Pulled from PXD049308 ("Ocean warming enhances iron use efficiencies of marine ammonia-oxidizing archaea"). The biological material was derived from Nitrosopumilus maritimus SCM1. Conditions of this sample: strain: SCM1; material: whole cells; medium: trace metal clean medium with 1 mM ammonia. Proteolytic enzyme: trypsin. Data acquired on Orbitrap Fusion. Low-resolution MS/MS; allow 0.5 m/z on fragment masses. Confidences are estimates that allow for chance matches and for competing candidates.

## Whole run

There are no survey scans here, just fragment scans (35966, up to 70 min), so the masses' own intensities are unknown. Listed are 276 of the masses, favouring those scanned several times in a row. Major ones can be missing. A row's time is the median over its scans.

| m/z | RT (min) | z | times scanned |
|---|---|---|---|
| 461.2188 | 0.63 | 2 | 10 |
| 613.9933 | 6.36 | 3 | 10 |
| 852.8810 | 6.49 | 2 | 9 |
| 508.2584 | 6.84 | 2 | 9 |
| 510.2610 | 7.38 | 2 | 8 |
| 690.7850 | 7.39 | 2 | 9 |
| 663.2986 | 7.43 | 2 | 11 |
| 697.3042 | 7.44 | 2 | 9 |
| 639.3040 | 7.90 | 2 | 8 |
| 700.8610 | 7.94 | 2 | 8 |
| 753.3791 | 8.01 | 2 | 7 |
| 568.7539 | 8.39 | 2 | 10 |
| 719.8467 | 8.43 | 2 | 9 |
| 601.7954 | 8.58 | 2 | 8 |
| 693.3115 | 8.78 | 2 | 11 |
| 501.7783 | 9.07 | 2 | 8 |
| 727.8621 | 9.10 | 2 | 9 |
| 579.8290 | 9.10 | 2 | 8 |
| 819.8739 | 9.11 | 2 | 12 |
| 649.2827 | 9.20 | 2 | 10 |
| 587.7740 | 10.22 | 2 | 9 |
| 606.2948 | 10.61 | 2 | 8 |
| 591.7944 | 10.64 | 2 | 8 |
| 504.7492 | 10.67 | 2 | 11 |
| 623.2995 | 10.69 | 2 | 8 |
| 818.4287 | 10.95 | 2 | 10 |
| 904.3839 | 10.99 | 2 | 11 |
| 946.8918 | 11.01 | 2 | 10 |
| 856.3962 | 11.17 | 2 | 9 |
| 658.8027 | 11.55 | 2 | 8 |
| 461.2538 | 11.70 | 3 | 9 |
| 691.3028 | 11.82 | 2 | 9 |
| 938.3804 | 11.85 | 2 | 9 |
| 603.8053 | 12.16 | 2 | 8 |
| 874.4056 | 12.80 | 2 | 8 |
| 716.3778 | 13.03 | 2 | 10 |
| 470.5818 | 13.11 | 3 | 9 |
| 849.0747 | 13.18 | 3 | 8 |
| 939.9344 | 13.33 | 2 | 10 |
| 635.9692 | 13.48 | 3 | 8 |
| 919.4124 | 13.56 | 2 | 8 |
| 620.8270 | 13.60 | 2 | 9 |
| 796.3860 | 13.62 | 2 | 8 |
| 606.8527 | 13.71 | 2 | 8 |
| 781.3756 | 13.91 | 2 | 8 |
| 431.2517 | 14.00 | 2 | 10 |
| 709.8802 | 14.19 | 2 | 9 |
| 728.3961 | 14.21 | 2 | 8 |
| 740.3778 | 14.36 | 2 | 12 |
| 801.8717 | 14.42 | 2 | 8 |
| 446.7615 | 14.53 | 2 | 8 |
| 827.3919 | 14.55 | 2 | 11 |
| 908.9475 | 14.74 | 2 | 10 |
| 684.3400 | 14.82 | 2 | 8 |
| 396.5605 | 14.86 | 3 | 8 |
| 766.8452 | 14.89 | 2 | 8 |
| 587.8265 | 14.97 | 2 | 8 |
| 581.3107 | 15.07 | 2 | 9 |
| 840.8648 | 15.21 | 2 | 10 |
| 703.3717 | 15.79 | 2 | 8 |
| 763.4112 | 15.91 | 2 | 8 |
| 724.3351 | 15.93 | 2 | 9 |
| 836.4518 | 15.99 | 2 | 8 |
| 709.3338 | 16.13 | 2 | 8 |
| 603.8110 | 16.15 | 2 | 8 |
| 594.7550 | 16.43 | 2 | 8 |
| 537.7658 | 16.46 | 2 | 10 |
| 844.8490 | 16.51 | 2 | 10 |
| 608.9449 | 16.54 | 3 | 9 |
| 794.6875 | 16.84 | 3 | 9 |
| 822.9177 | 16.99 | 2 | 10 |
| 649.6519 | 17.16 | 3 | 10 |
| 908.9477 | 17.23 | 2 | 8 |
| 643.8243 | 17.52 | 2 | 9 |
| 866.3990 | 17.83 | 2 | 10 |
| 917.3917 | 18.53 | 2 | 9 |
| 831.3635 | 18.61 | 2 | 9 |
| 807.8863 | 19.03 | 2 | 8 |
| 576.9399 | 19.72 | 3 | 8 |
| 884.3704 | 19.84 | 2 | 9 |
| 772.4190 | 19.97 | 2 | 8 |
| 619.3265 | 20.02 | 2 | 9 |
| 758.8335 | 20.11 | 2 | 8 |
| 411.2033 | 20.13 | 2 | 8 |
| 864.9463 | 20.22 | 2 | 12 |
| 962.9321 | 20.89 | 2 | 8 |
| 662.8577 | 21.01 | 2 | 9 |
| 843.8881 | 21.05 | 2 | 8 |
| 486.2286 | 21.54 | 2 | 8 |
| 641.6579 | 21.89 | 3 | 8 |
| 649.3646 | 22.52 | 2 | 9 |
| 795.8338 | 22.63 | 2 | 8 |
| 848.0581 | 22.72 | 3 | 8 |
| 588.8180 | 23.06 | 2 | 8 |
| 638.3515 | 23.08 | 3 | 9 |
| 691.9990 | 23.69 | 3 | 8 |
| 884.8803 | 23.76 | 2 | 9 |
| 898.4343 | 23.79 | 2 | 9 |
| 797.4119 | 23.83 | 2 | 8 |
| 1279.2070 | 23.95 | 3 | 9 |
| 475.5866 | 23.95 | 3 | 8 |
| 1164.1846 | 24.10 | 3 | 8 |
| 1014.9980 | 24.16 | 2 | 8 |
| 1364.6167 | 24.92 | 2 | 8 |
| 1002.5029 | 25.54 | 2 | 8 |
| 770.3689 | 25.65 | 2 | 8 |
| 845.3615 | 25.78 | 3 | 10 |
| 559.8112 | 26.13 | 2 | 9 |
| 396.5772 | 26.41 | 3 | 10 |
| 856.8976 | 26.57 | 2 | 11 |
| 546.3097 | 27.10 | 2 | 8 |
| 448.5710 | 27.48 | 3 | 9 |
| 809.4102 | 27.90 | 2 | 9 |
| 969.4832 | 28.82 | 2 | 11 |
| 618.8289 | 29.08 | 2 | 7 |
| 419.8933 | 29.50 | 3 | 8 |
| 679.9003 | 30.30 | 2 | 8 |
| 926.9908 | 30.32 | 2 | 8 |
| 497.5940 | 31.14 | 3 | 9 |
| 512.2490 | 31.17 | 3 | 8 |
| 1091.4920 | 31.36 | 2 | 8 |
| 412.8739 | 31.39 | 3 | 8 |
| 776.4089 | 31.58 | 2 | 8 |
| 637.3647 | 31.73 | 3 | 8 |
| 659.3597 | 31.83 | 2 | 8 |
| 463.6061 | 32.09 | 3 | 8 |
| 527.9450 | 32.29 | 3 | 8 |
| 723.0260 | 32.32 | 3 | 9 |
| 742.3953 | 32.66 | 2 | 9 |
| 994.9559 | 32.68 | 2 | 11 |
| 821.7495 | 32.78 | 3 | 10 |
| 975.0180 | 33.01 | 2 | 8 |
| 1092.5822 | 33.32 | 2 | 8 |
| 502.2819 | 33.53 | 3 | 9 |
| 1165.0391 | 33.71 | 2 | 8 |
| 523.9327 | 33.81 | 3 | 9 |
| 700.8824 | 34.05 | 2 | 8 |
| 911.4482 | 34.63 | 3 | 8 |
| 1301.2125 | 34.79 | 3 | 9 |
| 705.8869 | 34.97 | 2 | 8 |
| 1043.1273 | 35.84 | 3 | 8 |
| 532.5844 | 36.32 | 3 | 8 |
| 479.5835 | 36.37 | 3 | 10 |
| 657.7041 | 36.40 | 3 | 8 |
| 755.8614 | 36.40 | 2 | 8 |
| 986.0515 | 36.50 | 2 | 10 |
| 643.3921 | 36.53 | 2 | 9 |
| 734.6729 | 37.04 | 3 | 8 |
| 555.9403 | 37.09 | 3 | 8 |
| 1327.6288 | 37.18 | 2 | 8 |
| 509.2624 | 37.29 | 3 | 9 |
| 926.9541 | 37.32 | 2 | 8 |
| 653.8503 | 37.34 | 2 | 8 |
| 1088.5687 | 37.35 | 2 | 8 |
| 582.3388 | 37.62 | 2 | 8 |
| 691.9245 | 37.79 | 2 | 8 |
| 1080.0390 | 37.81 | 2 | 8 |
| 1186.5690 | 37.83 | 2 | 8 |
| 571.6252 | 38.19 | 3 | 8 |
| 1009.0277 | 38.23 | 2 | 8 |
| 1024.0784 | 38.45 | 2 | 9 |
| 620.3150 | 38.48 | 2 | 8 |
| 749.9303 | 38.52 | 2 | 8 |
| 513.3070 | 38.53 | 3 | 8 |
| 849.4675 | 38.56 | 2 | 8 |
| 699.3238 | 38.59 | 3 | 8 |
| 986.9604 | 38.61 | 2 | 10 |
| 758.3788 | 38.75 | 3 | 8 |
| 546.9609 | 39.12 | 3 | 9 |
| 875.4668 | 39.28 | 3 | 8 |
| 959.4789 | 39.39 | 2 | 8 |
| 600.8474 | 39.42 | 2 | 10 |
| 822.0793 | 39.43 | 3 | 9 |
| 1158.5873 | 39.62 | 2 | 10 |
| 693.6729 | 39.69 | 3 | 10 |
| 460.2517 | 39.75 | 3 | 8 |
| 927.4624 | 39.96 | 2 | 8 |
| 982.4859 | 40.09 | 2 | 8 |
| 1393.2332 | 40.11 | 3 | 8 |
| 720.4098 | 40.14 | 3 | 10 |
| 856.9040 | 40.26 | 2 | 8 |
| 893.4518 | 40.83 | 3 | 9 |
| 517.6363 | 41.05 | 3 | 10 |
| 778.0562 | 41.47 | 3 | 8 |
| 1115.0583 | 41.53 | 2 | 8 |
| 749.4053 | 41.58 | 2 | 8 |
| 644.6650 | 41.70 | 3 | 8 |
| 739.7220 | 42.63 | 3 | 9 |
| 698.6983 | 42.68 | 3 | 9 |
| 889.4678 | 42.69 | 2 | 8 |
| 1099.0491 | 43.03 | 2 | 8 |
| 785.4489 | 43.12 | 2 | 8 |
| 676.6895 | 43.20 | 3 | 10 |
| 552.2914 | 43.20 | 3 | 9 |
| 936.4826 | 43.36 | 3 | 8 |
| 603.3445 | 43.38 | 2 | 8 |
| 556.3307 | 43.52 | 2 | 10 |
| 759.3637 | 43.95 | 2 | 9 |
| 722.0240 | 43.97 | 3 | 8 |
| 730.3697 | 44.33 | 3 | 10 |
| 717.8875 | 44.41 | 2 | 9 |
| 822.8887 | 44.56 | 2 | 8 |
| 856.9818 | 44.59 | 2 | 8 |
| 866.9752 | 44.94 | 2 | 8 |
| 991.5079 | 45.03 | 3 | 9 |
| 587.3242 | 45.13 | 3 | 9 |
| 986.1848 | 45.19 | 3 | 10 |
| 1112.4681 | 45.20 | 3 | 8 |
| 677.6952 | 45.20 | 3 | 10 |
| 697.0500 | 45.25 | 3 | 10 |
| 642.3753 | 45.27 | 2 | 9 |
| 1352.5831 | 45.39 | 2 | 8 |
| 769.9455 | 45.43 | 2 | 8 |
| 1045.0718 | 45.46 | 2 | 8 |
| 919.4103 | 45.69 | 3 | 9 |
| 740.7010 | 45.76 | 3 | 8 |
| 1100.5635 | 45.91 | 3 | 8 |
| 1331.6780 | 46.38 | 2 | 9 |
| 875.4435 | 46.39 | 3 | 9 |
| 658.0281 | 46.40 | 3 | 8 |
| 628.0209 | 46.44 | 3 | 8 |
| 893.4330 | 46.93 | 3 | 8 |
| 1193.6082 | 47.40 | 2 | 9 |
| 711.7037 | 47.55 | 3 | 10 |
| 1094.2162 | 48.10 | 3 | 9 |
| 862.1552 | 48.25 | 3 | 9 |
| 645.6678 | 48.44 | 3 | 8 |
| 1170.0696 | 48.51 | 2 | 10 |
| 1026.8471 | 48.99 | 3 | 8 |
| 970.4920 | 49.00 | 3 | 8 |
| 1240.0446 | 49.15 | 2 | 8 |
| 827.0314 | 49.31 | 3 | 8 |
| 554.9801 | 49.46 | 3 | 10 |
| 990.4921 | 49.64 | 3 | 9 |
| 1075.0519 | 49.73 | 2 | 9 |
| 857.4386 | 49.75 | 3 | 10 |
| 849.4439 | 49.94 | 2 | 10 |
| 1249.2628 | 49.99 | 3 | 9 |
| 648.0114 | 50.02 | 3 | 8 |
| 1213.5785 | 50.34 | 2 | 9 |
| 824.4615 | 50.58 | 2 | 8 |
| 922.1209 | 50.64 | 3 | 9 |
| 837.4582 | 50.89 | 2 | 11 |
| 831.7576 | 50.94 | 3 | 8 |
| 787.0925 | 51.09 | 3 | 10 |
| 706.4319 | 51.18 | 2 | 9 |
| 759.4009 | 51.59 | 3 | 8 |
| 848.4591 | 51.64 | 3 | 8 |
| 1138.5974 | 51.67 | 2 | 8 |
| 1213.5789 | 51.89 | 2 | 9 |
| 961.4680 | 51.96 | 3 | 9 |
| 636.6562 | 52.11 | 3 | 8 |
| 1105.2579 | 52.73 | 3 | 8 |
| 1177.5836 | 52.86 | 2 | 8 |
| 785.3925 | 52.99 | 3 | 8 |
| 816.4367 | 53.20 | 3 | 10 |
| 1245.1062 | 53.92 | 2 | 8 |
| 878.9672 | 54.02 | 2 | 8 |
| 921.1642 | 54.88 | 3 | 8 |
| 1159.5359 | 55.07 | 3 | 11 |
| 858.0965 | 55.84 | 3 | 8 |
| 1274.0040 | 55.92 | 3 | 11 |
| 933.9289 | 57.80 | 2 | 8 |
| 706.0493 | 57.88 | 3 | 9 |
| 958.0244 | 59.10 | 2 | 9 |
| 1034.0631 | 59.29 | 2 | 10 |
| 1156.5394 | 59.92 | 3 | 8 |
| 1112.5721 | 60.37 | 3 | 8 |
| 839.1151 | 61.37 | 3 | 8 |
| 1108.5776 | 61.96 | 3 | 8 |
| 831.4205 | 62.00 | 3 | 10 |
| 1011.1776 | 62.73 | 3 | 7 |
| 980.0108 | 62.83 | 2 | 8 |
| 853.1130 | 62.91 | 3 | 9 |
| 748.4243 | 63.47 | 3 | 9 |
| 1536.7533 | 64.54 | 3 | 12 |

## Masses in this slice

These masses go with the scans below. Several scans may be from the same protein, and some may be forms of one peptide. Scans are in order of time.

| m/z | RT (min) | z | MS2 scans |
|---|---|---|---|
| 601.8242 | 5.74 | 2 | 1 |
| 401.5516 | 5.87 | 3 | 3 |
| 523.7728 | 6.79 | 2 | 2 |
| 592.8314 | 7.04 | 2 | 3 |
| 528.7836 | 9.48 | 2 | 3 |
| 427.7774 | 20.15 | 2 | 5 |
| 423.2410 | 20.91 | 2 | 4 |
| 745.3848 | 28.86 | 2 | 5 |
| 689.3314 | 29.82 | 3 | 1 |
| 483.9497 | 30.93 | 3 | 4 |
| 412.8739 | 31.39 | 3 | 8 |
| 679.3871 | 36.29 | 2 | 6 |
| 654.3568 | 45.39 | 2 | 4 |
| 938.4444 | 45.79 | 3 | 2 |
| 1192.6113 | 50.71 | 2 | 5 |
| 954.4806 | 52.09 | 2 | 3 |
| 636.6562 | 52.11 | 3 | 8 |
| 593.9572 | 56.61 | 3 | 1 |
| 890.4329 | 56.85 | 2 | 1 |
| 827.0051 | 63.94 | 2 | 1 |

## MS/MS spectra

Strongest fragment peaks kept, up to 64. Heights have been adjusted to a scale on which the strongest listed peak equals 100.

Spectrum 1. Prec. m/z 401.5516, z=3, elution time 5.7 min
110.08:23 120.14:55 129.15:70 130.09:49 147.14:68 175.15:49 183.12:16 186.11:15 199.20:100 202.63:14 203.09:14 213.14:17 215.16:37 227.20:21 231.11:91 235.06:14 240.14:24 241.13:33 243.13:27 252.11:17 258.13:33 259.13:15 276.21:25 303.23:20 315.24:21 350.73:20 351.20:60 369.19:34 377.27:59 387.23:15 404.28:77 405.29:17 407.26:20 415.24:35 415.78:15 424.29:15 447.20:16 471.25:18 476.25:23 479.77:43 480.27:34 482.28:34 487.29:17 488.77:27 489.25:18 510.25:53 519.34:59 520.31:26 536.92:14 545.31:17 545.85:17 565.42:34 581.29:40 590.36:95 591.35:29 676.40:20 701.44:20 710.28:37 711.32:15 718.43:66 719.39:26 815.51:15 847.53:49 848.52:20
Assigned peaks: 175.15 -> y1 | 303.23 -> y2 | 404.28 -> y3 | 202.63 -> y3^2+ | 519.34 -> y4 | 590.36 -> y5 | 718.43 -> y6 | 847.53 -> y7 | 424.29 -> y7^2+ | 488.77 -> y8^2+ | 545.31 -> y9^2+ | 227.20 -> b2 | 387.23 -> y3-NH3 | 701.44 -> y6-NH3 | 199.20 -> a2 | 405.29 -> y3 M+1 | 520.31 -> y4 M+1 | 591.35 -> y5 M+1 | 719.39 -> y6 M+1 | 848.52 -> y7 M+1
Candidate: LLEEQADTKR (confidence 99%)
From: A-type ATP synthase subunit I (Nmar_1693, A9A2R2)

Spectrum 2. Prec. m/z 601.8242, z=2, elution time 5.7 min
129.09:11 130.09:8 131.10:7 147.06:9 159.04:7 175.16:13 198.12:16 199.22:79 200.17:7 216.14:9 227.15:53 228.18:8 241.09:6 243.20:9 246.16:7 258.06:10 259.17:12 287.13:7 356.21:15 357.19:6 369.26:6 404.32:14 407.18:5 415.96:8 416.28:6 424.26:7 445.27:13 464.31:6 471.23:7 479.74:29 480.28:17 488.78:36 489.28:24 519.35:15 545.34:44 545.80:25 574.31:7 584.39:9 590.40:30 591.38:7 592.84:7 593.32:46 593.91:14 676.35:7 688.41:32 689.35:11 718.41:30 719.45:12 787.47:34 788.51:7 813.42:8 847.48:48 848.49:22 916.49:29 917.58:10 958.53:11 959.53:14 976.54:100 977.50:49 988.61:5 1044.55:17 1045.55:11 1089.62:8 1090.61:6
Same neutral mass as scan 1, at another charge and at about the same time. Recurring here: scan 1's y3, y4, y5, y6, y7, y7^2+, y8^2+ and y9^2+.
Assigned peaks: 175.16 -> y1 | 404.32 -> y3 | 519.35 -> y4 | 590.40 -> y5 | 718.41 -> y6 | 847.48 -> y7 | 424.26 -> y7^2+ | 976.54 -> y8 | 488.78 -> y8^2+ | 1089.62 -> y9 | 545.34 -> y9^2+ | 227.15 -> b2 | 356.21 -> b3 | 958.53 -> y8-H2O | 959.53 -> y8-NH3 | 199.22 -> a2 | 592.84 -> precursor-H2O^2+ | 591.38 -> y5 M+1 | 719.45 -> y6 M+1 | 848.49 -> y7 M+1 | 977.50 -> y8 M+1 | 1090.61 -> y9 M+1
Candidate: LLEEQADTKR (confidence 99%)
From: A-type ATP synthase subunit I (Nmar_1693, A9A2R2)

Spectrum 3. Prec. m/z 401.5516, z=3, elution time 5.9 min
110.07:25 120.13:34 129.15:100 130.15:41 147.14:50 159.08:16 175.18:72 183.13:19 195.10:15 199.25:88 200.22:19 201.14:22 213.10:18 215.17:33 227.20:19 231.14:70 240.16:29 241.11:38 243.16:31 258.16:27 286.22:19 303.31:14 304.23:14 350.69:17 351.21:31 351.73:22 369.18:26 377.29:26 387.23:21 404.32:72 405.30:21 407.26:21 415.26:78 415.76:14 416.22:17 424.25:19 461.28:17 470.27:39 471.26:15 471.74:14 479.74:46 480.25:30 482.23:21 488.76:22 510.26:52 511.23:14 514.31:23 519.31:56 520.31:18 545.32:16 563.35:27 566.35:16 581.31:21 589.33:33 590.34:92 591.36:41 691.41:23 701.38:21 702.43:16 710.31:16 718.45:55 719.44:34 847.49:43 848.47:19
Same precursor as scan 1 and at about the same time. The peaks in common include that scan's y3, y4, y5, y6, y7, y7^2+, y8^2+ and y9^2+.
Assigned peaks: 175.18 -> y1 | 303.31 -> y2 | 404.32 -> y3 | 519.31 -> y4 | 590.34 -> y5 | 718.45 -> y6 | 847.49 -> y7 | 424.25 -> y7^2+ | 488.76 -> y8^2+ | 545.32 -> y9^2+ | 227.20 -> b2 | 286.22 -> y2-NH3 | 701.38 -> y6-NH3 | 199.25 -> a2 | 405.30 -> y3 M+1 | 520.31 -> y4 M+1 | 591.36 -> y5 M+1 | 719.44 -> y6 M+1 | 848.47 -> y7 M+1
Candidate: LLEEQADTKR (confidence 99%)
From: A-type ATP synthase subunit I (Nmar_1693, A9A2R2)

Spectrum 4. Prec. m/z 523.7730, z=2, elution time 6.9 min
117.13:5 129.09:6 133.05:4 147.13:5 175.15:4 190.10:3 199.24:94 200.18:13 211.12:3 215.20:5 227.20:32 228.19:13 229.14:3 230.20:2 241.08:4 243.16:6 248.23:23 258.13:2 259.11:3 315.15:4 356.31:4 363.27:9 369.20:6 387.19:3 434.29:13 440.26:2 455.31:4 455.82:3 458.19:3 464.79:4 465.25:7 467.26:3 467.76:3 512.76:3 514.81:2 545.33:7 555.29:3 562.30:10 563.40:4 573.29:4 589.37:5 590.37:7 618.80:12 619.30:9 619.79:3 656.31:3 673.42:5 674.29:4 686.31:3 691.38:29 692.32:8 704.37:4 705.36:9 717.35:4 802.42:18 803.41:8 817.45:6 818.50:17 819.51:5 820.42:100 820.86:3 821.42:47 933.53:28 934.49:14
Against scan 1, the neutral mass is about 156.10 Da lighter. The peaks in common include that scan's b2. Shifted by that mass: that scan's y2 to 147.13 (y1 here), y3 to 248.23 (y2 here), y4 to 363.27 (y3 here), y5 to 434.29 (y4 here), y6 to 562.30 (y5 here).
Assigned peaks: 147.13 -> y1 | 248.23 -> y2 | 363.27 -> y3 | 434.29 -> y4 | 562.30 -> y5 | 691.38 -> y6 | 820.42 -> y7 | 933.53 -> y8 | 227.20 -> b2 | 356.31 -> b3 | 545.33 -> y5-NH3 | 673.42 -> y6-H2O | 802.42 -> y7-H2O | 199.24 -> a2 | 563.40 -> y5 M+1 | 692.32 -> y6 M+1 | 934.49 -> y8 M+1
Candidate: LLEEQADTK (confidence 99%)
From: A-type ATP synthase subunit I (Nmar_1693, A9A2R2)

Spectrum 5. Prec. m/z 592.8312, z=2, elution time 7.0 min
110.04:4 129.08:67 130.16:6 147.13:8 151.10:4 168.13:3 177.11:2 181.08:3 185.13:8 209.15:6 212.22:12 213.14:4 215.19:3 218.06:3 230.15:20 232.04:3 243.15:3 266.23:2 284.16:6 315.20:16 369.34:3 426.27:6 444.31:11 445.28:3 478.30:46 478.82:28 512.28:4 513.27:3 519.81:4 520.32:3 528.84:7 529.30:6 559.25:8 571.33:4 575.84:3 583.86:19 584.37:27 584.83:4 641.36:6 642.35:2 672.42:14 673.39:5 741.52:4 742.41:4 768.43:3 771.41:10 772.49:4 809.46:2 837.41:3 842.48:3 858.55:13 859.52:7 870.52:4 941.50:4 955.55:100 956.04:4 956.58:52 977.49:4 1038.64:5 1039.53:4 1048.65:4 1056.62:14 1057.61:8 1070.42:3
Assigned peaks: 147.13 -> y1 | 218.06 -> y2 | 315.20 -> y3 | 444.31 -> y4 | 559.25 -> y5 | 672.42 -> y6 | 771.41 -> y7 | 858.55 -> y8 | 955.55 -> y9 | 478.30 -> y9^2+ | 1056.62 -> y10 | 528.84 -> y10^2+ | 230.15 -> b2 | 741.52 -> b7 | 870.52 -> b8 | 129.08 -> y1-H2O | 426.27 -> y4-H2O | 212.22 -> b2-H2O | 842.48 -> a8 | 583.86 -> precursor-H2O^2+ | 445.28 -> y4 M+1 | 673.39 -> y6 M+1 | 772.49 -> y7 M+1 | 859.52 -> y8 M+1 | 1057.61 -> y10 M+1
Candidate: KTPSVIDEPAK (confidence 99%)
From: A-type ATP synthase subunit I (Nmar_1693, A9A2R2)

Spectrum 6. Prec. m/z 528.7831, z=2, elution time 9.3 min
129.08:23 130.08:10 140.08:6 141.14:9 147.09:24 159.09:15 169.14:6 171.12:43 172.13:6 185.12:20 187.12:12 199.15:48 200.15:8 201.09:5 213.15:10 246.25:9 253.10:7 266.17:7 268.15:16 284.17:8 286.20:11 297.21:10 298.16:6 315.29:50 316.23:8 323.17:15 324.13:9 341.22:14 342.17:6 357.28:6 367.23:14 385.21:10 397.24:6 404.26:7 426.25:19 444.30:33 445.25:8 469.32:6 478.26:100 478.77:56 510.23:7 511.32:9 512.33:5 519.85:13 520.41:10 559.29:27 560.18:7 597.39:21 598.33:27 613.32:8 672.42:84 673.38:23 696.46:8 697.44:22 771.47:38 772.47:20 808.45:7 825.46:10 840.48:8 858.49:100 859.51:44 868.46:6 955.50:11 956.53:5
Relative to scan 5, the neutral mass is about 128.10 Da lighter. Recurring here: scan 5's y3, y4, y5, y6, y7, y8, y9 and y9^2+. Shifted by that mass: scan 5's b7 to 613.32 (b6 here).
Assigned peaks: 147.09 -> y1 | 315.29 -> y3 | 444.30 -> y4 | 559.29 -> y5 | 672.42 -> y6 | 771.47 -> y7 | 858.49 -> y8 | 955.50 -> y9 | 478.26 -> y9^2+ | 199.15 -> b2 | 286.20 -> b3 | 385.21 -> b4 | 613.32 -> b6 | 129.08 -> y1-H2O | 297.21 -> y3-H2O | 426.25 -> y4-H2O | 840.48 -> y8-H2O | 469.32 -> y9-H2O^2+ | 268.15 -> b3-H2O | 367.23 -> b4-H2O | 171.12 -> a2 | 357.28 -> a4 | 519.85 -> precursor-H2O^2+ | 445.25 -> y4 M+1 | 560.18 -> y5 M+1 | 673.38 -> y6 M+1 | 772.47 -> y7 M+1 | 859.51 -> y8 M+1 | 956.53 -> y9 M+1
Candidate: TPSVIDEPAK (confidence 99%)
From: A-type ATP synthase subunit I (Nmar_1693, A9A2R2)

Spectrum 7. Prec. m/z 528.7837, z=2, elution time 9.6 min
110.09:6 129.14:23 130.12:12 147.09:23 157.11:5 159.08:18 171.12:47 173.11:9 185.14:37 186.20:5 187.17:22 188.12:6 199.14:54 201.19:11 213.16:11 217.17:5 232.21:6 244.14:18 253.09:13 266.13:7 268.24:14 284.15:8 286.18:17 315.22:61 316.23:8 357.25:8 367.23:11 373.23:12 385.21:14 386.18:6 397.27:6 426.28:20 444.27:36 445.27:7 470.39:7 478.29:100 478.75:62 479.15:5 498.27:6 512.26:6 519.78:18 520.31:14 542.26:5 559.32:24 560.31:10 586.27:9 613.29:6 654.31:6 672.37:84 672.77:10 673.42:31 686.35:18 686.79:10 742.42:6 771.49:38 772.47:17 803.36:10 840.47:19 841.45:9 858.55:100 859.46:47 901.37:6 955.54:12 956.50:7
The same precursor as scan 6 and at about the same time. Shared peaks include that scan's y3, y4, y5, y6, y7, y8, y9 and y9^2+.
Assigned peaks: 147.09 -> y1 | 315.22 -> y3 | 444.27 -> y4 | 559.32 -> y5 | 672.37 -> y6 | 771.49 -> y7 | 858.55 -> y8 | 955.54 -> y9 | 478.29 -> y9^2+ | 199.14 -> b2 | 286.18 -> b3 | 385.21 -> b4 | 498.27 -> b5 | 613.29 -> b6 | 742.42 -> b7 | 129.14 -> y1-H2O | 201.19 -> y2-NH3 | 426.28 -> y4-H2O | 542.26 -> y5-NH3 | 654.31 -> y6-H2O | 840.47 -> y8-H2O | 268.24 -> b3-H2O | 367.23 -> b4-H2O | 171.12 -> a2 | 357.25 -> a4 | 470.39 -> a5 | 519.78 -> precursor-H2O^2+ | 445.27 -> y4 M+1 | 560.31 -> y5 M+1 | 772.47 -> y7 M+1 | 859.46 -> y8 M+1 | 956.50 -> y9 M+1
Candidate: TPSVIDEPAK (confidence 99%)
From: A-type ATP synthase subunit I (Nmar_1693, A9A2R2)

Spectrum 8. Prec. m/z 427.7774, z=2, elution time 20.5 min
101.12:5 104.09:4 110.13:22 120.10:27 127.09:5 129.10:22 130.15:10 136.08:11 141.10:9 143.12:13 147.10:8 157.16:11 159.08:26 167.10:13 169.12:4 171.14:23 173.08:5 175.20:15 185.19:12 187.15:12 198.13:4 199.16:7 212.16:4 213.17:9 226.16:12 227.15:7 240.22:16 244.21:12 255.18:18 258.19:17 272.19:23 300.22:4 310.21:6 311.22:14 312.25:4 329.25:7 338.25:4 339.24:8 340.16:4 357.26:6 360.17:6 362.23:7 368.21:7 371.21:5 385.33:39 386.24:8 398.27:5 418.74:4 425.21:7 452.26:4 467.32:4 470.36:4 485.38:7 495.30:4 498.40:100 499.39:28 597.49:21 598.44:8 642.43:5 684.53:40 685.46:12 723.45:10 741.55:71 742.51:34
Assigned peaks: 175.20 -> y1 | 272.19 -> y2 | 385.33 -> y3 | 498.40 -> y4 | 597.49 -> y5 | 684.53 -> y6 | 741.55 -> y7 | 171.14 -> b2 | 258.19 -> b3 | 357.26 -> b4 | 470.36 -> b5 | 157.16 -> y1-H2O | 255.18 -> y2-NH3 | 368.21 -> y3-NH3 | 240.22 -> b3-H2O | 339.24 -> b4-H2O | 452.26 -> b5-H2O | 143.12 -> a2 | 329.25 -> a4 | 386.24 -> y3 M+1 | 499.39 -> y4 M+1 | 598.44 -> y5 M+1 | 685.46 -> y6 M+1 | 742.51 -> y7 M+1
Candidate: LGSVILPR (confidence 99%)
From: A-type ATP synthase subunit I (Nmar_1693, A9A2R2)

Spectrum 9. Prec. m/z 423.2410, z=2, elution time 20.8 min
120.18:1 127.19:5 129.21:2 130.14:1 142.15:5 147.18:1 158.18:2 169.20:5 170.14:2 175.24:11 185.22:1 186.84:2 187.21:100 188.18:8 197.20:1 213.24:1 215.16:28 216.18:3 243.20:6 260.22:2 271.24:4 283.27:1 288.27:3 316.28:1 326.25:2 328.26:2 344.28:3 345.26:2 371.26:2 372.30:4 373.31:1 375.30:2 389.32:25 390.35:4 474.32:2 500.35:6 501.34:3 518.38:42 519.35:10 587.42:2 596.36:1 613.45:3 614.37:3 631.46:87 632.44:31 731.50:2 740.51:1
Assigned peaks: 175.24 -> y1 | 288.27 -> y2 | 389.32 -> y3 | 518.38 -> y4 | 631.46 -> y5 | 215.16 -> b2 | 158.18 -> y1-NH3 | 271.24 -> y2-NH3 | 372.30 -> y3-NH3 | 500.35 -> y4-H2O | 613.45 -> y5-H2O | 187.21 -> a2 | 373.31 -> y3-NH3 M+1 | 390.35 -> y3 M+1 | 519.35 -> y4 M+1 | 632.44 -> y5 M+1
Candidate: DVLETLR (confidence 99%)
From: A-type ATP synthase subunit I (Nmar_1693, A9A2R2)

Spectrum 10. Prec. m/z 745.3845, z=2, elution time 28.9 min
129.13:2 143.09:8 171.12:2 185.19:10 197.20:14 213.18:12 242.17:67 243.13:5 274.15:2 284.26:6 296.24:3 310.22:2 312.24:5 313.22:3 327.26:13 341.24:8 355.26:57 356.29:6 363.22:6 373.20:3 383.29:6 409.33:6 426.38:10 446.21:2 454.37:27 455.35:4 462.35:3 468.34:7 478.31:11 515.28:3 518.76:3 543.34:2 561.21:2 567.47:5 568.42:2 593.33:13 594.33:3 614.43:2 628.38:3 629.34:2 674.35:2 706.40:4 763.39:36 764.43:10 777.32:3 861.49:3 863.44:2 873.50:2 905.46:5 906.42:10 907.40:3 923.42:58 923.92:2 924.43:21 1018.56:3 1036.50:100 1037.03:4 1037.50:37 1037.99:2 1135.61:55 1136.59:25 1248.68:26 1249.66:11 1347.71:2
Assigned peaks: 363.22 -> y3 | 478.31 -> y4 | 593.33 -> y5 | 706.40 -> y6 | 763.39 -> y7 | 923.42 -> y8 | 462.35 -> y8^2+ | 1036.50 -> y9 | 518.76 -> y9^2+ | 1135.61 -> y10 | 1248.68 -> y11 | 1347.71 -> y12 | 143.09 -> b2 | 242.17 -> b3 | 355.26 -> b4 | 454.37 -> b5 | 567.47 -> b6 | 129.13 -> y1-H2O | 905.46 -> y8-H2O | 906.42 -> y8-NH3 | 1018.56 -> y9-H2O | 327.26 -> a4 | 426.38 -> a5 | 356.29 -> b4 M+1 | 455.35 -> b5 M+1 | 594.33 -> y5 M+1 | 764.43 -> y7 M+1 | 907.40 -> y8-NH3 M+1 | 1136.59 -> y10 M+1 | 1249.66 -> y11 M+1
Candidate: AAVLVIC[+57.0215]GIDDSEK (confidence 99%)
From: A-type ATP synthase subunit I (Nmar_1693, A9A2R2)

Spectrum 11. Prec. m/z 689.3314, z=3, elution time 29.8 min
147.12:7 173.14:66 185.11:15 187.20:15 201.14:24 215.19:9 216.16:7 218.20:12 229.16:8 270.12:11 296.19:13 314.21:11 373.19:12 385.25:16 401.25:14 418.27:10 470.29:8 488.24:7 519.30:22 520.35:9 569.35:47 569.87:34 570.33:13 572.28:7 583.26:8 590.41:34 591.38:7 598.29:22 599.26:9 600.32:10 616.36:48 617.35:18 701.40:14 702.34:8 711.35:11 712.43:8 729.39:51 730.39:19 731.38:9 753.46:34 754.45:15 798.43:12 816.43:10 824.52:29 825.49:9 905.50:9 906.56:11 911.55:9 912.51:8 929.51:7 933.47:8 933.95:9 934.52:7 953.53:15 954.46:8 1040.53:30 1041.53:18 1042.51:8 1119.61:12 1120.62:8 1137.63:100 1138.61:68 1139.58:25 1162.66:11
Assigned peaks: 147.12 -> y1 | 218.20 -> y2 | 418.27 -> y4 | 519.30 -> y5 | 590.41 -> y6 | 753.46 -> y7 | 824.52 -> y8 | 953.53 -> y9 | 1040.53 -> y10 | 1137.63 -> y11 | 569.35 -> y11^2+ | 933.47 -> y18^2+ | 201.14 -> b2 | 470.29 -> b5 | 816.43 -> b8 | 929.51 -> b9 | 401.25 -> y4-NH3 | 572.28 -> y6-H2O | 1119.61 -> y11-H2O | 583.26 -> b6-H2O | 798.43 -> b8-H2O | 911.55 -> b9-H2O | 173.14 -> a2 | 385.25 -> a4 | 520.35 -> y5 M+1 | 591.38 -> y6 M+1 | 754.45 -> y7 M+1 | 825.49 -> y8 M+1 | 954.46 -> y9 M+1 | 1041.53 -> y10 M+1 | 1138.61 -> y11 M+1
Candidate: SIPDGMSQIPSEAYATAEAK (confidence 99%)
From: A-type ATP synthase subunit I (Nmar_1693, A9A2R2)

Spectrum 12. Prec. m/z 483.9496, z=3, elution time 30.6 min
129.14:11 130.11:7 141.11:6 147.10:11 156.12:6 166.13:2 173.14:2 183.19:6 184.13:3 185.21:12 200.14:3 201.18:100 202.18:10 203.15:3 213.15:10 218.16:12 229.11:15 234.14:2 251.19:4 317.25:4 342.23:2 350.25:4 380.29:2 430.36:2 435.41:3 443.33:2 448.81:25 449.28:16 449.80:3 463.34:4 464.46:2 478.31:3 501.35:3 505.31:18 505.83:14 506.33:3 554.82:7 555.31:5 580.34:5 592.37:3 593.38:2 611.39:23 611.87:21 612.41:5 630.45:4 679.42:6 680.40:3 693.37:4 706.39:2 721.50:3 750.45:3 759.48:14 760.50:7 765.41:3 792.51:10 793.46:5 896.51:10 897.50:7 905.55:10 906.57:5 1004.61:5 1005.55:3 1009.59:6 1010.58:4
Assigned peaks: 147.10 -> y1 | 218.16 -> y2 | 317.25 -> y3 | 430.36 -> y4 | 501.35 -> y5 | 251.19 -> y5^2+ | 630.45 -> y6 | 759.48 -> y7 | 380.29 -> y7^2+ | 896.51 -> y8 | 448.81 -> y8^2+ | 1009.59 -> y9 | 505.31 -> y9^2+ | 554.82 -> y10^2+ | 611.39 -> y11^2+ | 229.11 -> b2 | 342.23 -> b3 | 129.14 -> y1-H2O | 200.14 -> y2-H2O | 201.18 -> a2 | 792.51 -> a7 | 760.50 -> y7 M+1 | 897.50 -> y8 M+1 | 1010.58 -> y9 M+1
Candidate: DILVLHEEALVAK (confidence 99%)
From: A-type ATP synthase subunit I (Nmar_1693, A9A2R2)

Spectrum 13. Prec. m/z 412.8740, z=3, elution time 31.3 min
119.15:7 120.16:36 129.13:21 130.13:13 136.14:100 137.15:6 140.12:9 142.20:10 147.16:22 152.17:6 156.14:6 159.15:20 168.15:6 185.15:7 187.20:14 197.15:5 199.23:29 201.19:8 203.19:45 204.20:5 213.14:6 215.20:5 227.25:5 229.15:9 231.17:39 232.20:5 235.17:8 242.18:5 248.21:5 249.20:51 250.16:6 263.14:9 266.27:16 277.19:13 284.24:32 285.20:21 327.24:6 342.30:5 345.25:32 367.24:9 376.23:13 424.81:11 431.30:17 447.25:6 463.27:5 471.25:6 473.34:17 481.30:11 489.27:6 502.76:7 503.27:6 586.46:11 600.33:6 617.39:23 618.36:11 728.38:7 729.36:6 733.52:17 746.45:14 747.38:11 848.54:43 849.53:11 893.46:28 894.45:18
Assigned peaks: 147.16 -> y1 | 284.24 -> y2 | 431.30 -> y3 | 617.39 -> y4 | 746.45 -> y5 | 893.46 -> y6 | 447.25 -> y6^2+ | 215.20 -> b2 | 129.13 -> y1-H2O | 266.27 -> y2-H2O | 600.33 -> y4-NH3 | 728.38 -> y5-H2O | 502.76 -> y7-H2O^2+ | 197.15 -> b2-H2O | 473.34 -> b4-H2O | 187.20 -> a2 | 120.16 -> imm F | 159.15 -> imm W | 618.36 -> y4 M+1 | 894.45 -> y6 M+1
Candidate: LTEFEWFHK (confidence 99%)
From: A-type ATP synthase subunit I (Nmar_1693, A9A2R2)

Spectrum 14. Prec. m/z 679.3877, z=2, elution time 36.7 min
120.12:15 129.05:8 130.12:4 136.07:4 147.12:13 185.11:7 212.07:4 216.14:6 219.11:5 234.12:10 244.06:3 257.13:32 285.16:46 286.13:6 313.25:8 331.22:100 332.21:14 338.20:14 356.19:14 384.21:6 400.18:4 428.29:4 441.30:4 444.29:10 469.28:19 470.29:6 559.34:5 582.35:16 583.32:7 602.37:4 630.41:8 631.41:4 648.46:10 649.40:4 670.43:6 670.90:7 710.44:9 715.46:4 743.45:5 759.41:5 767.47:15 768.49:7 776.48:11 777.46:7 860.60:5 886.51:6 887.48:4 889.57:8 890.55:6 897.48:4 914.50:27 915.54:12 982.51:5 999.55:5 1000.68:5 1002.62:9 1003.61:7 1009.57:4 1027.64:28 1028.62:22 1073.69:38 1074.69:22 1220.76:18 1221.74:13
Assigned peaks: 147.12 -> y1 | 234.12 -> y2 | 331.22 -> y3 | 444.29 -> y4 | 648.46 -> y6 | 776.48 -> y7 | 889.57 -> y8 | 1002.62 -> y9 | 1073.69 -> y10 | 1220.76 -> y11 | 285.16 -> b2 | 356.19 -> b3 | 469.28 -> b4 | 582.35 -> b5 | 710.44 -> b6 | 767.47 -> b7 | 914.50 -> b8 | 1027.64 -> b9 | 129.05 -> y1-H2O | 216.14 -> y2-H2O | 313.25 -> y3-H2O | 630.41 -> y6-H2O | 759.41 -> y7-NH3 | 338.20 -> b3-H2O | 897.48 -> b8-NH3 | 1009.57 -> b9-H2O | 257.13 -> a2 | 441.30 -> a4 | 886.51 -> a8 | 670.43 -> precursor-H2O^2+ | 120.12 -> imm F | 470.29 -> b4 M+1 | 583.32 -> b5 M+1 | 649.40 -> y6 M+1 | 768.49 -> b7 M+1 | 777.46 -> y7 M+1 | 915.54 -> b8 M+1 | 1028.62 -> b9 M+1 | 1074.69 -> y10 M+1 | 1221.74 -> y11 M+1
Candidate: HFALIQGFIPSK (confidence 99%)
From: A-type ATP synthase subunit I (Nmar_1693, A9A2R2)

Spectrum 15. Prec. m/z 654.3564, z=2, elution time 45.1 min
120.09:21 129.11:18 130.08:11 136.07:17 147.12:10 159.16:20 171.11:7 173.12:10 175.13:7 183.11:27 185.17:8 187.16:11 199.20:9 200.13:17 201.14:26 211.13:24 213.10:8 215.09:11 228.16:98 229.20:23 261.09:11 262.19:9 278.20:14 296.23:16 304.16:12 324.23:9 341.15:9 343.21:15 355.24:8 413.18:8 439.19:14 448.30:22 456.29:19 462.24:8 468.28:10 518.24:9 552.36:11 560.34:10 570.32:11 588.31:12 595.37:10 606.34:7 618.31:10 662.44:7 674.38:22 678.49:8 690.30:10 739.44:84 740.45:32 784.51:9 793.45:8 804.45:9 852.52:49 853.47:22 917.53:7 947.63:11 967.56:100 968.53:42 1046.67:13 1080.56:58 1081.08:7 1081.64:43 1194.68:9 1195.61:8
Assigned peaks: 147.12 -> y1 | 278.20 -> y2 | 448.30 -> y4 | 595.37 -> y5 | 739.44 -> y7 | 852.52 -> y8 | 967.56 -> y9 | 1080.56 -> y10 | 1194.68 -> y11 | 228.16 -> b2 | 341.15 -> b3 | 456.29 -> b4 | 917.53 -> b9 | 129.11 -> y1-H2O | 261.09 -> y2-NH3 | 211.13 -> b2-NH3 | 324.23 -> b3-NH3 | 439.19 -> b4-NH3 | 552.36 -> b5-NH3 | 200.13 -> a2 | 120.09 -> imm F | 740.45 -> y7 M+1 | 853.47 -> y8 M+1 | 968.53 -> y9 M+1 | 1195.61 -> y11 M+1
Candidate: LNIDLSGFGLMK (confidence 99%)
From: A-type ATP synthase subunit I (Nmar_1693, A9A2R2)

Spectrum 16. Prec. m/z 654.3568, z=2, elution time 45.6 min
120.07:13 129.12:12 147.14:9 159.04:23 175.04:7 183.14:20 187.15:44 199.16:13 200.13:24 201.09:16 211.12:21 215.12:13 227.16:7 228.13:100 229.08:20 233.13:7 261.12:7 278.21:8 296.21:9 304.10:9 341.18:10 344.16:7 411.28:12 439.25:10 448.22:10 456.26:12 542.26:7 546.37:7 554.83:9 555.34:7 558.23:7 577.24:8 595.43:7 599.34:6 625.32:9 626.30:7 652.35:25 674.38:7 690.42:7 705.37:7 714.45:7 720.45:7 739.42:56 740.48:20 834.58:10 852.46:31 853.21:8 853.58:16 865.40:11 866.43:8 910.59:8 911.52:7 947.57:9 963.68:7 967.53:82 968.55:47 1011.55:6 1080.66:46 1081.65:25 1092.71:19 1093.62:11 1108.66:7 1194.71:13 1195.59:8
Same precursor as scan 15 and at about the same time. The peaks in common include scan 15's y2, y4, y5, y7, y8, y9, y10 and y11.
Assigned peaks: 147.14 -> y1 | 278.21 -> y2 | 448.22 -> y4 | 595.43 -> y5 | 652.35 -> y6 | 739.42 -> y7 | 852.46 -> y8 | 967.53 -> y9 | 1080.66 -> y10 | 1194.71 -> y11 | 228.13 -> b2 | 341.18 -> b3 | 456.26 -> b4 | 129.12 -> y1-H2O | 261.12 -> y2-NH3 | 577.24 -> y5-H2O | 211.12 -> b2-NH3 | 439.25 -> b4-NH3 | 200.13 -> a2 | 120.07 -> imm F | 740.48 -> y7 M+1 | 968.55 -> y9 M+1 | 1081.65 -> y10 M+1 | 1195.59 -> y11 M+1
Candidate: LNIDLSGFGLMK (confidence 99%)
From: A-type ATP synthase subunit I (Nmar_1693, A9A2R2)

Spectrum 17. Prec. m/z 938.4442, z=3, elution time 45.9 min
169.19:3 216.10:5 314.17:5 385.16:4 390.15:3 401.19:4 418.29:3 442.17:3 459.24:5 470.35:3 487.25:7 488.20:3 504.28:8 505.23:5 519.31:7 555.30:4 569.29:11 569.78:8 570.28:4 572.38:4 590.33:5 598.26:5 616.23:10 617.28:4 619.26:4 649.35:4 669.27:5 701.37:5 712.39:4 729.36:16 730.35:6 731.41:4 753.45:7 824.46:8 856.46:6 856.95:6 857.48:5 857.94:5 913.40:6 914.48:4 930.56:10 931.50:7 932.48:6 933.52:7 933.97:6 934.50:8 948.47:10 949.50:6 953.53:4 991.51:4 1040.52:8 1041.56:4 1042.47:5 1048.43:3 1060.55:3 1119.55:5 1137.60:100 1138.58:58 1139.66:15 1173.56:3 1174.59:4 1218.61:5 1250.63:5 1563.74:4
Relative to scan 11, the neutral mass is about 747.34 Da heavier. Shared peaks include scan 11's y6, y7, y8, y9, y10, y11, y11^2+ and y18^2+. Shifted by that mass: scan 11's b2 to 948.47 (b9 here), b8 to 1563.74 (b15 here).
Assigned peaks: 418.29 -> y4 | 519.31 -> y5 | 590.33 -> y6 | 753.45 -> y7 | 824.46 -> y8 | 953.53 -> y9 | 1040.52 -> y10 | 1137.60 -> y11 | 569.29 -> y11^2+ | 1250.63 -> y12 | 933.52 -> y18^2+ | 390.15 -> b4 | 504.28 -> b5 | 948.47 -> b9 | 1563.74 -> b15 | 572.38 -> y6-H2O | 1119.55 -> y11-H2O | 487.25 -> b5-NH3 | 930.56 -> b9-H2O | 488.20 -> b5-NH3 M+1 | 949.50 -> b9 M+1 | 1041.56 -> y10 M+1 | 1138.58 -> y11 M+1
Candidate: GFNANPFSIPDGMSQIPSEAYATAEAK (confidence 90%)
From: A-type ATP synthase subunit I (Nmar_1693, A9A2R2)

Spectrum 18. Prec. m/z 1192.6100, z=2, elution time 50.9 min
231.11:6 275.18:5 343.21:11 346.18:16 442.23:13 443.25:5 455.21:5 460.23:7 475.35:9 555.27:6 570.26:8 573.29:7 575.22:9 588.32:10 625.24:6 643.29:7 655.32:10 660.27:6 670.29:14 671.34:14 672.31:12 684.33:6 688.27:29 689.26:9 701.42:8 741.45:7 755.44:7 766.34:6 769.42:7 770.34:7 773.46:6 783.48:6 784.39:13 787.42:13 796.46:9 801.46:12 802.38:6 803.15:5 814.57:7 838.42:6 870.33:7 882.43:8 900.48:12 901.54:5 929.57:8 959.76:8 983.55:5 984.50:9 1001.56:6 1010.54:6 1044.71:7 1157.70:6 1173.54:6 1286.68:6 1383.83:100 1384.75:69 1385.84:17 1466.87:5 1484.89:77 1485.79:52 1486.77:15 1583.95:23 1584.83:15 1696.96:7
Assigned peaks: 275.18 -> y2 | 346.18 -> y3 | 475.35 -> y4 | 588.32 -> y5 | 701.42 -> y6 | 814.57 -> y7 | 929.57 -> y8 | 1044.71 -> y9 | 1157.70 -> y10 | 1286.68 -> y11 | 1383.83 -> y12 | 1484.89 -> y13 | 1583.95 -> y14 | 1696.96 -> y15 | 573.29 -> b5 | 688.27 -> b6 | 801.46 -> b7 | 900.48 -> b8 | 1001.56 -> b9 | 1466.87 -> y13-H2O | 442.23 -> b4-NH3 | 555.27 -> b5-H2O | 670.29 -> b6-H2O | 783.48 -> b7-H2O | 784.39 -> b7-NH3 | 882.43 -> b8-H2O | 983.55 -> b9-H2O | 984.50 -> b9-NH3 | 660.27 -> a6 | 773.46 -> a7 | 443.25 -> b4-NH3 M+1 | 689.26 -> b6 M+1 | 802.38 -> b7 M+1 | 901.54 -> b8 M+1 | 1384.75 -> y12 M+1 | 1485.79 -> y13 M+1 | 1584.83 -> y14 M+1
Candidate: IDTENDLVTPEIDDLLLEAQK (confidence 99%)
From: A-type ATP synthase subunit I (Nmar_1693, A9A2R2)

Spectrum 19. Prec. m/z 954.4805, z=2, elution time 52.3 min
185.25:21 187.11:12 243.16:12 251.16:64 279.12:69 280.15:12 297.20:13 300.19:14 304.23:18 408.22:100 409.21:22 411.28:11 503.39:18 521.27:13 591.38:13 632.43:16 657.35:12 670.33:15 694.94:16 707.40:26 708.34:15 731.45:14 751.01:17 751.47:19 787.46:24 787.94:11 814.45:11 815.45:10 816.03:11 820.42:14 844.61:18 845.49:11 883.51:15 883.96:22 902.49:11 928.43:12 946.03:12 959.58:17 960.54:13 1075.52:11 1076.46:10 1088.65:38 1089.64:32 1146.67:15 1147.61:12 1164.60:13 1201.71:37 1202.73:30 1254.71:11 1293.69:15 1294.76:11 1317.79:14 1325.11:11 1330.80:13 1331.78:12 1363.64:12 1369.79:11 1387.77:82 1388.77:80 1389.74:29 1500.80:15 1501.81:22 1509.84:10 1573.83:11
Assigned peaks: 503.39 -> y4 | 632.43 -> y5 | 731.45 -> y6 | 844.61 -> y7 | 959.58 -> y8 | 1088.65 -> y9 | 1201.71 -> y10 | 1330.80 -> y11 | 1387.77 -> y12 | 1500.80 -> y13 | 751.01 -> y13^2+ | 279.12 -> b2 | 408.22 -> b3 | 521.27 -> b4 | 707.40 -> b6 | 820.42 -> b7 | 1369.79 -> y12-H2O | 251.16 -> a2 | 409.21 -> b3 M+1 | 708.34 -> b6 M+1 | 845.49 -> y7 M+1 | 960.54 -> y8 M+1 | 1089.64 -> y9 M+1 | 1202.73 -> y10 M+1 | 1331.78 -> y11 M+1 | 1388.77 -> y12 M+1
Candidate: DYEIGEIEDLVEDLKK (confidence 99%)
From: A-type ATP synthase subunit I (Nmar_1693, A9A2R2)

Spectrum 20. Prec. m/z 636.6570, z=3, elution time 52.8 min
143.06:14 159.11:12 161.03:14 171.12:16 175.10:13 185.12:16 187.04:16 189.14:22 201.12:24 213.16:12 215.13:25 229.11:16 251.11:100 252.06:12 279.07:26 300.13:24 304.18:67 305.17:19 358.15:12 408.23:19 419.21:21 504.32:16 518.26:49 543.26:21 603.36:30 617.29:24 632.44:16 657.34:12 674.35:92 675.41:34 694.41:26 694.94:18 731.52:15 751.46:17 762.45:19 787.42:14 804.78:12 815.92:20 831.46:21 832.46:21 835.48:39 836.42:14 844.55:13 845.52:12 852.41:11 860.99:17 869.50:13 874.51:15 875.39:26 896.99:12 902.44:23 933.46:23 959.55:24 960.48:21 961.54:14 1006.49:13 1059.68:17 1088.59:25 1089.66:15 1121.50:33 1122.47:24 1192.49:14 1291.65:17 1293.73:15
Same neutral mass as scan 19, at another charge and at about the same time. Shared peaks include that scan's b2, b3, y5, y6, y7, y8 and y9.
Assigned peaks: 632.44 -> y5 | 731.52 -> y6 | 844.55 -> y7 | 959.55 -> y8 | 1088.59 -> y9 | 815.92 -> y14^2+ | 896.99 -> y15^2+ | 279.07 -> b2 | 408.23 -> b3 | 251.11 -> a2 | 694.41 -> y12^2+ or b12-H2O^2+ | 1089.66 -> y9 M+1
Candidate: DYEIGEIEDLVEDLKK (confidence 90%)
From: A-type ATP synthase subunit I (Nmar_1693, A9A2R2)

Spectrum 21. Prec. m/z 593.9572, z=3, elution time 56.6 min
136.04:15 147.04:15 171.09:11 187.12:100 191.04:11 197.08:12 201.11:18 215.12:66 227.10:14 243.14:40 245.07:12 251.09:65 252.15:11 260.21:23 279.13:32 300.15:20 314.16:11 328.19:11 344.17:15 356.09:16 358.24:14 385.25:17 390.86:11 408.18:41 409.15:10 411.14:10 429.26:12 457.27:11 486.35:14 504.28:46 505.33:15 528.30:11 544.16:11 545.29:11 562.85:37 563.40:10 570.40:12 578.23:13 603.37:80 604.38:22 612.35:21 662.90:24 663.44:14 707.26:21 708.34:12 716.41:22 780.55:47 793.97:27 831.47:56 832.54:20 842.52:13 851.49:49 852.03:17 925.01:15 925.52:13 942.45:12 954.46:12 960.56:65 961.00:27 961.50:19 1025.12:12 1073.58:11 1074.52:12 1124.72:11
Relative to scan 19, the neutral mass is about 128.10 Da lighter. Shared peaks include scan 19's b2, b3 and b6. Moved by the same mass: scan 19's y5 to 504.28 (y4 here), y6 to 603.37 (y5 here), y7 to 716.41 (y6 here), y8 to 831.47 (y7 here), y9 to 960.56 (y8 here).
Assigned peaks: 147.04 -> y1 | 260.21 -> y2 | 504.28 -> y4 | 603.37 -> y5 | 716.41 -> y6 | 831.47 -> y7 | 960.56 -> y8 | 1073.58 -> y9 | 279.13 -> b2 | 408.18 -> b3 | 578.23 -> b5 | 707.26 -> b6 | 243.14 -> y2-NH3 | 358.24 -> y3-NH3 | 942.45 -> y8-H2O | 251.09 -> a2 | 136.04 -> imm Y | 409.15 -> b3 M+1 | 505.33 -> y4 M+1 | 604.38 -> y5 M+1 | 708.34 -> b6 M+1 | 832.54 -> y7 M+1
Candidate: DYEIGEIEDLVEDLK (confidence 99%)
From: A-type ATP synthase subunit I (Nmar_1693, A9A2R2)

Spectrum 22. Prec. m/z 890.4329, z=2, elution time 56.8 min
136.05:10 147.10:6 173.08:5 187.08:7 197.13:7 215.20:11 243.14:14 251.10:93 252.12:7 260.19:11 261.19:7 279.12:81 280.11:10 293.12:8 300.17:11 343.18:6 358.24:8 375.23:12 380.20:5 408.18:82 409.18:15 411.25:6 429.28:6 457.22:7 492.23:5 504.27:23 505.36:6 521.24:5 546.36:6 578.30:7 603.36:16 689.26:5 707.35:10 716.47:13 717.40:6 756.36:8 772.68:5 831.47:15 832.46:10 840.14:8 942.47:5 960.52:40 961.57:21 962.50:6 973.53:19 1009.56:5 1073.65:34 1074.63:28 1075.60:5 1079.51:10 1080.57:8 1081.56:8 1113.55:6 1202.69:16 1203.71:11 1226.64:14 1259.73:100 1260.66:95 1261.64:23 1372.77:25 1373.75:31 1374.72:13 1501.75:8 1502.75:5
Same neutral mass as scan 21, at another charge and at about the same time. Recurring here: that scan's y1, y2, y4, y5, y6, y7, y8 and y9.
Assigned peaks: 147.10 -> y1 | 260.19 -> y2 | 375.23 -> y3 | 504.27 -> y4 | 603.36 -> y5 | 716.47 -> y6 | 831.47 -> y7 | 960.52 -> y8 | 1073.65 -> y9 | 1202.69 -> y10 | 1259.73 -> y11 | 1372.77 -> y12 | 1501.75 -> y13 | 279.12 -> b2 | 408.18 -> b3 | 521.24 -> b4 | 578.30 -> b5 | 707.35 -> b6 | 243.14 -> y2-NH3 | 358.24 -> y3-NH3 | 942.47 -> y8-H2O | 689.26 -> b6-H2O | 251.10 -> a2 | 380.20 -> a3 | 136.05 -> imm Y | 409.18 -> b3 M+1 | 505.36 -> y4 M+1 | 717.40 -> y6 M+1 | 832.46 -> y7 M+1 | 961.57 -> y8 M+1 | 1074.63 -> y9 M+1 | 1203.71 -> y10 M+1 | 1260.66 -> y11 M+1
Candidate: DYEIGEIEDLVEDLK (confidence 99%)
From: A-type ATP synthase subunit I (Nmar_1693, A9A2R2)

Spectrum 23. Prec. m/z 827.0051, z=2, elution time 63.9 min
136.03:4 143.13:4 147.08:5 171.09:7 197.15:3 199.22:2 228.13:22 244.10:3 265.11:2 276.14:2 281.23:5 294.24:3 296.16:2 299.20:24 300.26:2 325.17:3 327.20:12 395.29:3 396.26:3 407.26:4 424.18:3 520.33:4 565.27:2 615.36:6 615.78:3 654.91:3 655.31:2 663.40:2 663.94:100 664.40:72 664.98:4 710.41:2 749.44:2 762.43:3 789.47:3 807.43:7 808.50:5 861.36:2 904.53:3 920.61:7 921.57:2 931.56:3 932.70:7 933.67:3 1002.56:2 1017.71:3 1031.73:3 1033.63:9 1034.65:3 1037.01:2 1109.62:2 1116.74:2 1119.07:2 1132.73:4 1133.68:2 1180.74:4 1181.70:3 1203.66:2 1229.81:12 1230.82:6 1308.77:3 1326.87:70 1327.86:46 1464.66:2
Assigned peaks: 147.08 -> y1 | 294.24 -> y2 | 407.26 -> y3 | 520.33 -> y4 | 762.43 -> y6 | 932.70 -> y8 | 1031.73 -> y9 | 1132.73 -> y10 | 1229.81 -> y11 | 615.36 -> y11^2+ | 1326.87 -> y12 | 663.94 -> y12^2+ | 171.09 -> b2 | 228.13 -> b3 | 327.20 -> b4 | 424.18 -> b5 | 1133.68 -> b12 | 276.14 -> y2-H2O | 1308.77 -> y12-H2O | 654.91 -> y12-H2O^2+ | 143.13 -> a2 | 299.20 -> a4 | 396.26 -> a5 | 933.67 -> y8 M+1 | 1230.82 -> y11 M+1 | 1327.86 -> y12 M+1
Candidate: GLGVPPTVGILEILFK (confidence 99%)
From: A-type ATP synthase subunit I (Nmar_1693, A9A2R2)

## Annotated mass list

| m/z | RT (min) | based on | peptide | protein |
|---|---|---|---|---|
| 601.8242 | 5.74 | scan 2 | LLEEQADTKR | A-type ATP synthase subunit I (A9A2R2) |
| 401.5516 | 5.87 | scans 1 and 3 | LLEEQADTKR | A-type ATP synthase subunit I (A9A2R2) |
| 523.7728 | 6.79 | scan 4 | LLEEQADTK | A-type ATP synthase subunit I (A9A2R2) |
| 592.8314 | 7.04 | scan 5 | KTPSVIDEPAK | A-type ATP synthase subunit I (A9A2R2) |
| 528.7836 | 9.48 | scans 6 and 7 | TPSVIDEPAK | A-type ATP synthase subunit I (A9A2R2) |
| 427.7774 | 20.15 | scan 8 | LGSVILPR | A-type ATP synthase subunit I (A9A2R2) |
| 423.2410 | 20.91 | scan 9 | DVLETLR | A-type ATP synthase subunit I (A9A2R2) |
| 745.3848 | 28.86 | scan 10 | AAVLVIC[+57.0215]GIDDSEK | A-type ATP synthase subunit I (A9A2R2) |
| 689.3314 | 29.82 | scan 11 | SIPDGMSQIPSEAYATAEAK | A-type ATP synthase subunit I (A9A2R2) |
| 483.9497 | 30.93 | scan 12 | DILVLHEEALVAK | A-type ATP synthase subunit I (A9A2R2) |
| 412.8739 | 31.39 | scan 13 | LTEFEWFHK | A-type ATP synthase subunit I (A9A2R2) |
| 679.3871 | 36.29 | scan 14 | HFALIQGFIPSK | A-type ATP synthase subunit I (A9A2R2) |
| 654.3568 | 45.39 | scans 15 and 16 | LNIDLSGFGLMK | A-type ATP synthase subunit I (A9A2R2) |
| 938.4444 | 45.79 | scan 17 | GFNANPFSIPDGMSQIPSEAYATAEAK | A-type ATP synthase subunit I (A9A2R2) |
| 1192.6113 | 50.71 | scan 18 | IDTENDLVTPEIDDLLLEAQK | A-type ATP synthase subunit I (A9A2R2) |
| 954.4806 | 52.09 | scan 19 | DYEIGEIEDLVEDLKK | A-type ATP synthase subunit I (A9A2R2) |
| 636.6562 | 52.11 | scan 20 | DYEIGEIEDLVEDLKK | A-type ATP synthase subunit I (A9A2R2) |
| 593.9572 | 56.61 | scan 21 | DYEIGEIEDLVEDLK | A-type ATP synthase subunit I (A9A2R2) |
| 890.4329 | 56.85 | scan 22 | DYEIGEIEDLVEDLK | A-type ATP synthase subunit I (A9A2R2) |
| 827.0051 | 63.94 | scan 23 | GLGVPPTVGILEILFK | A-type ATP synthase subunit I (A9A2R2) |

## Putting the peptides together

- Scans 1, 2, 3, 4, 5, 6, 7, 8, 9, 10, 11, 12, 13, 14, 15, 16, 17, 18, 19, 20, 21, 22 and 23: 17 peptides of A-type ATP synthase subunit I (Nmar_1693, A9A2R2). These scans cover residues 8-15, 25-54, 65-80, 88-124, 142-153, 190-203, 210-236, 261-280 and 287-298 of its 699 residues.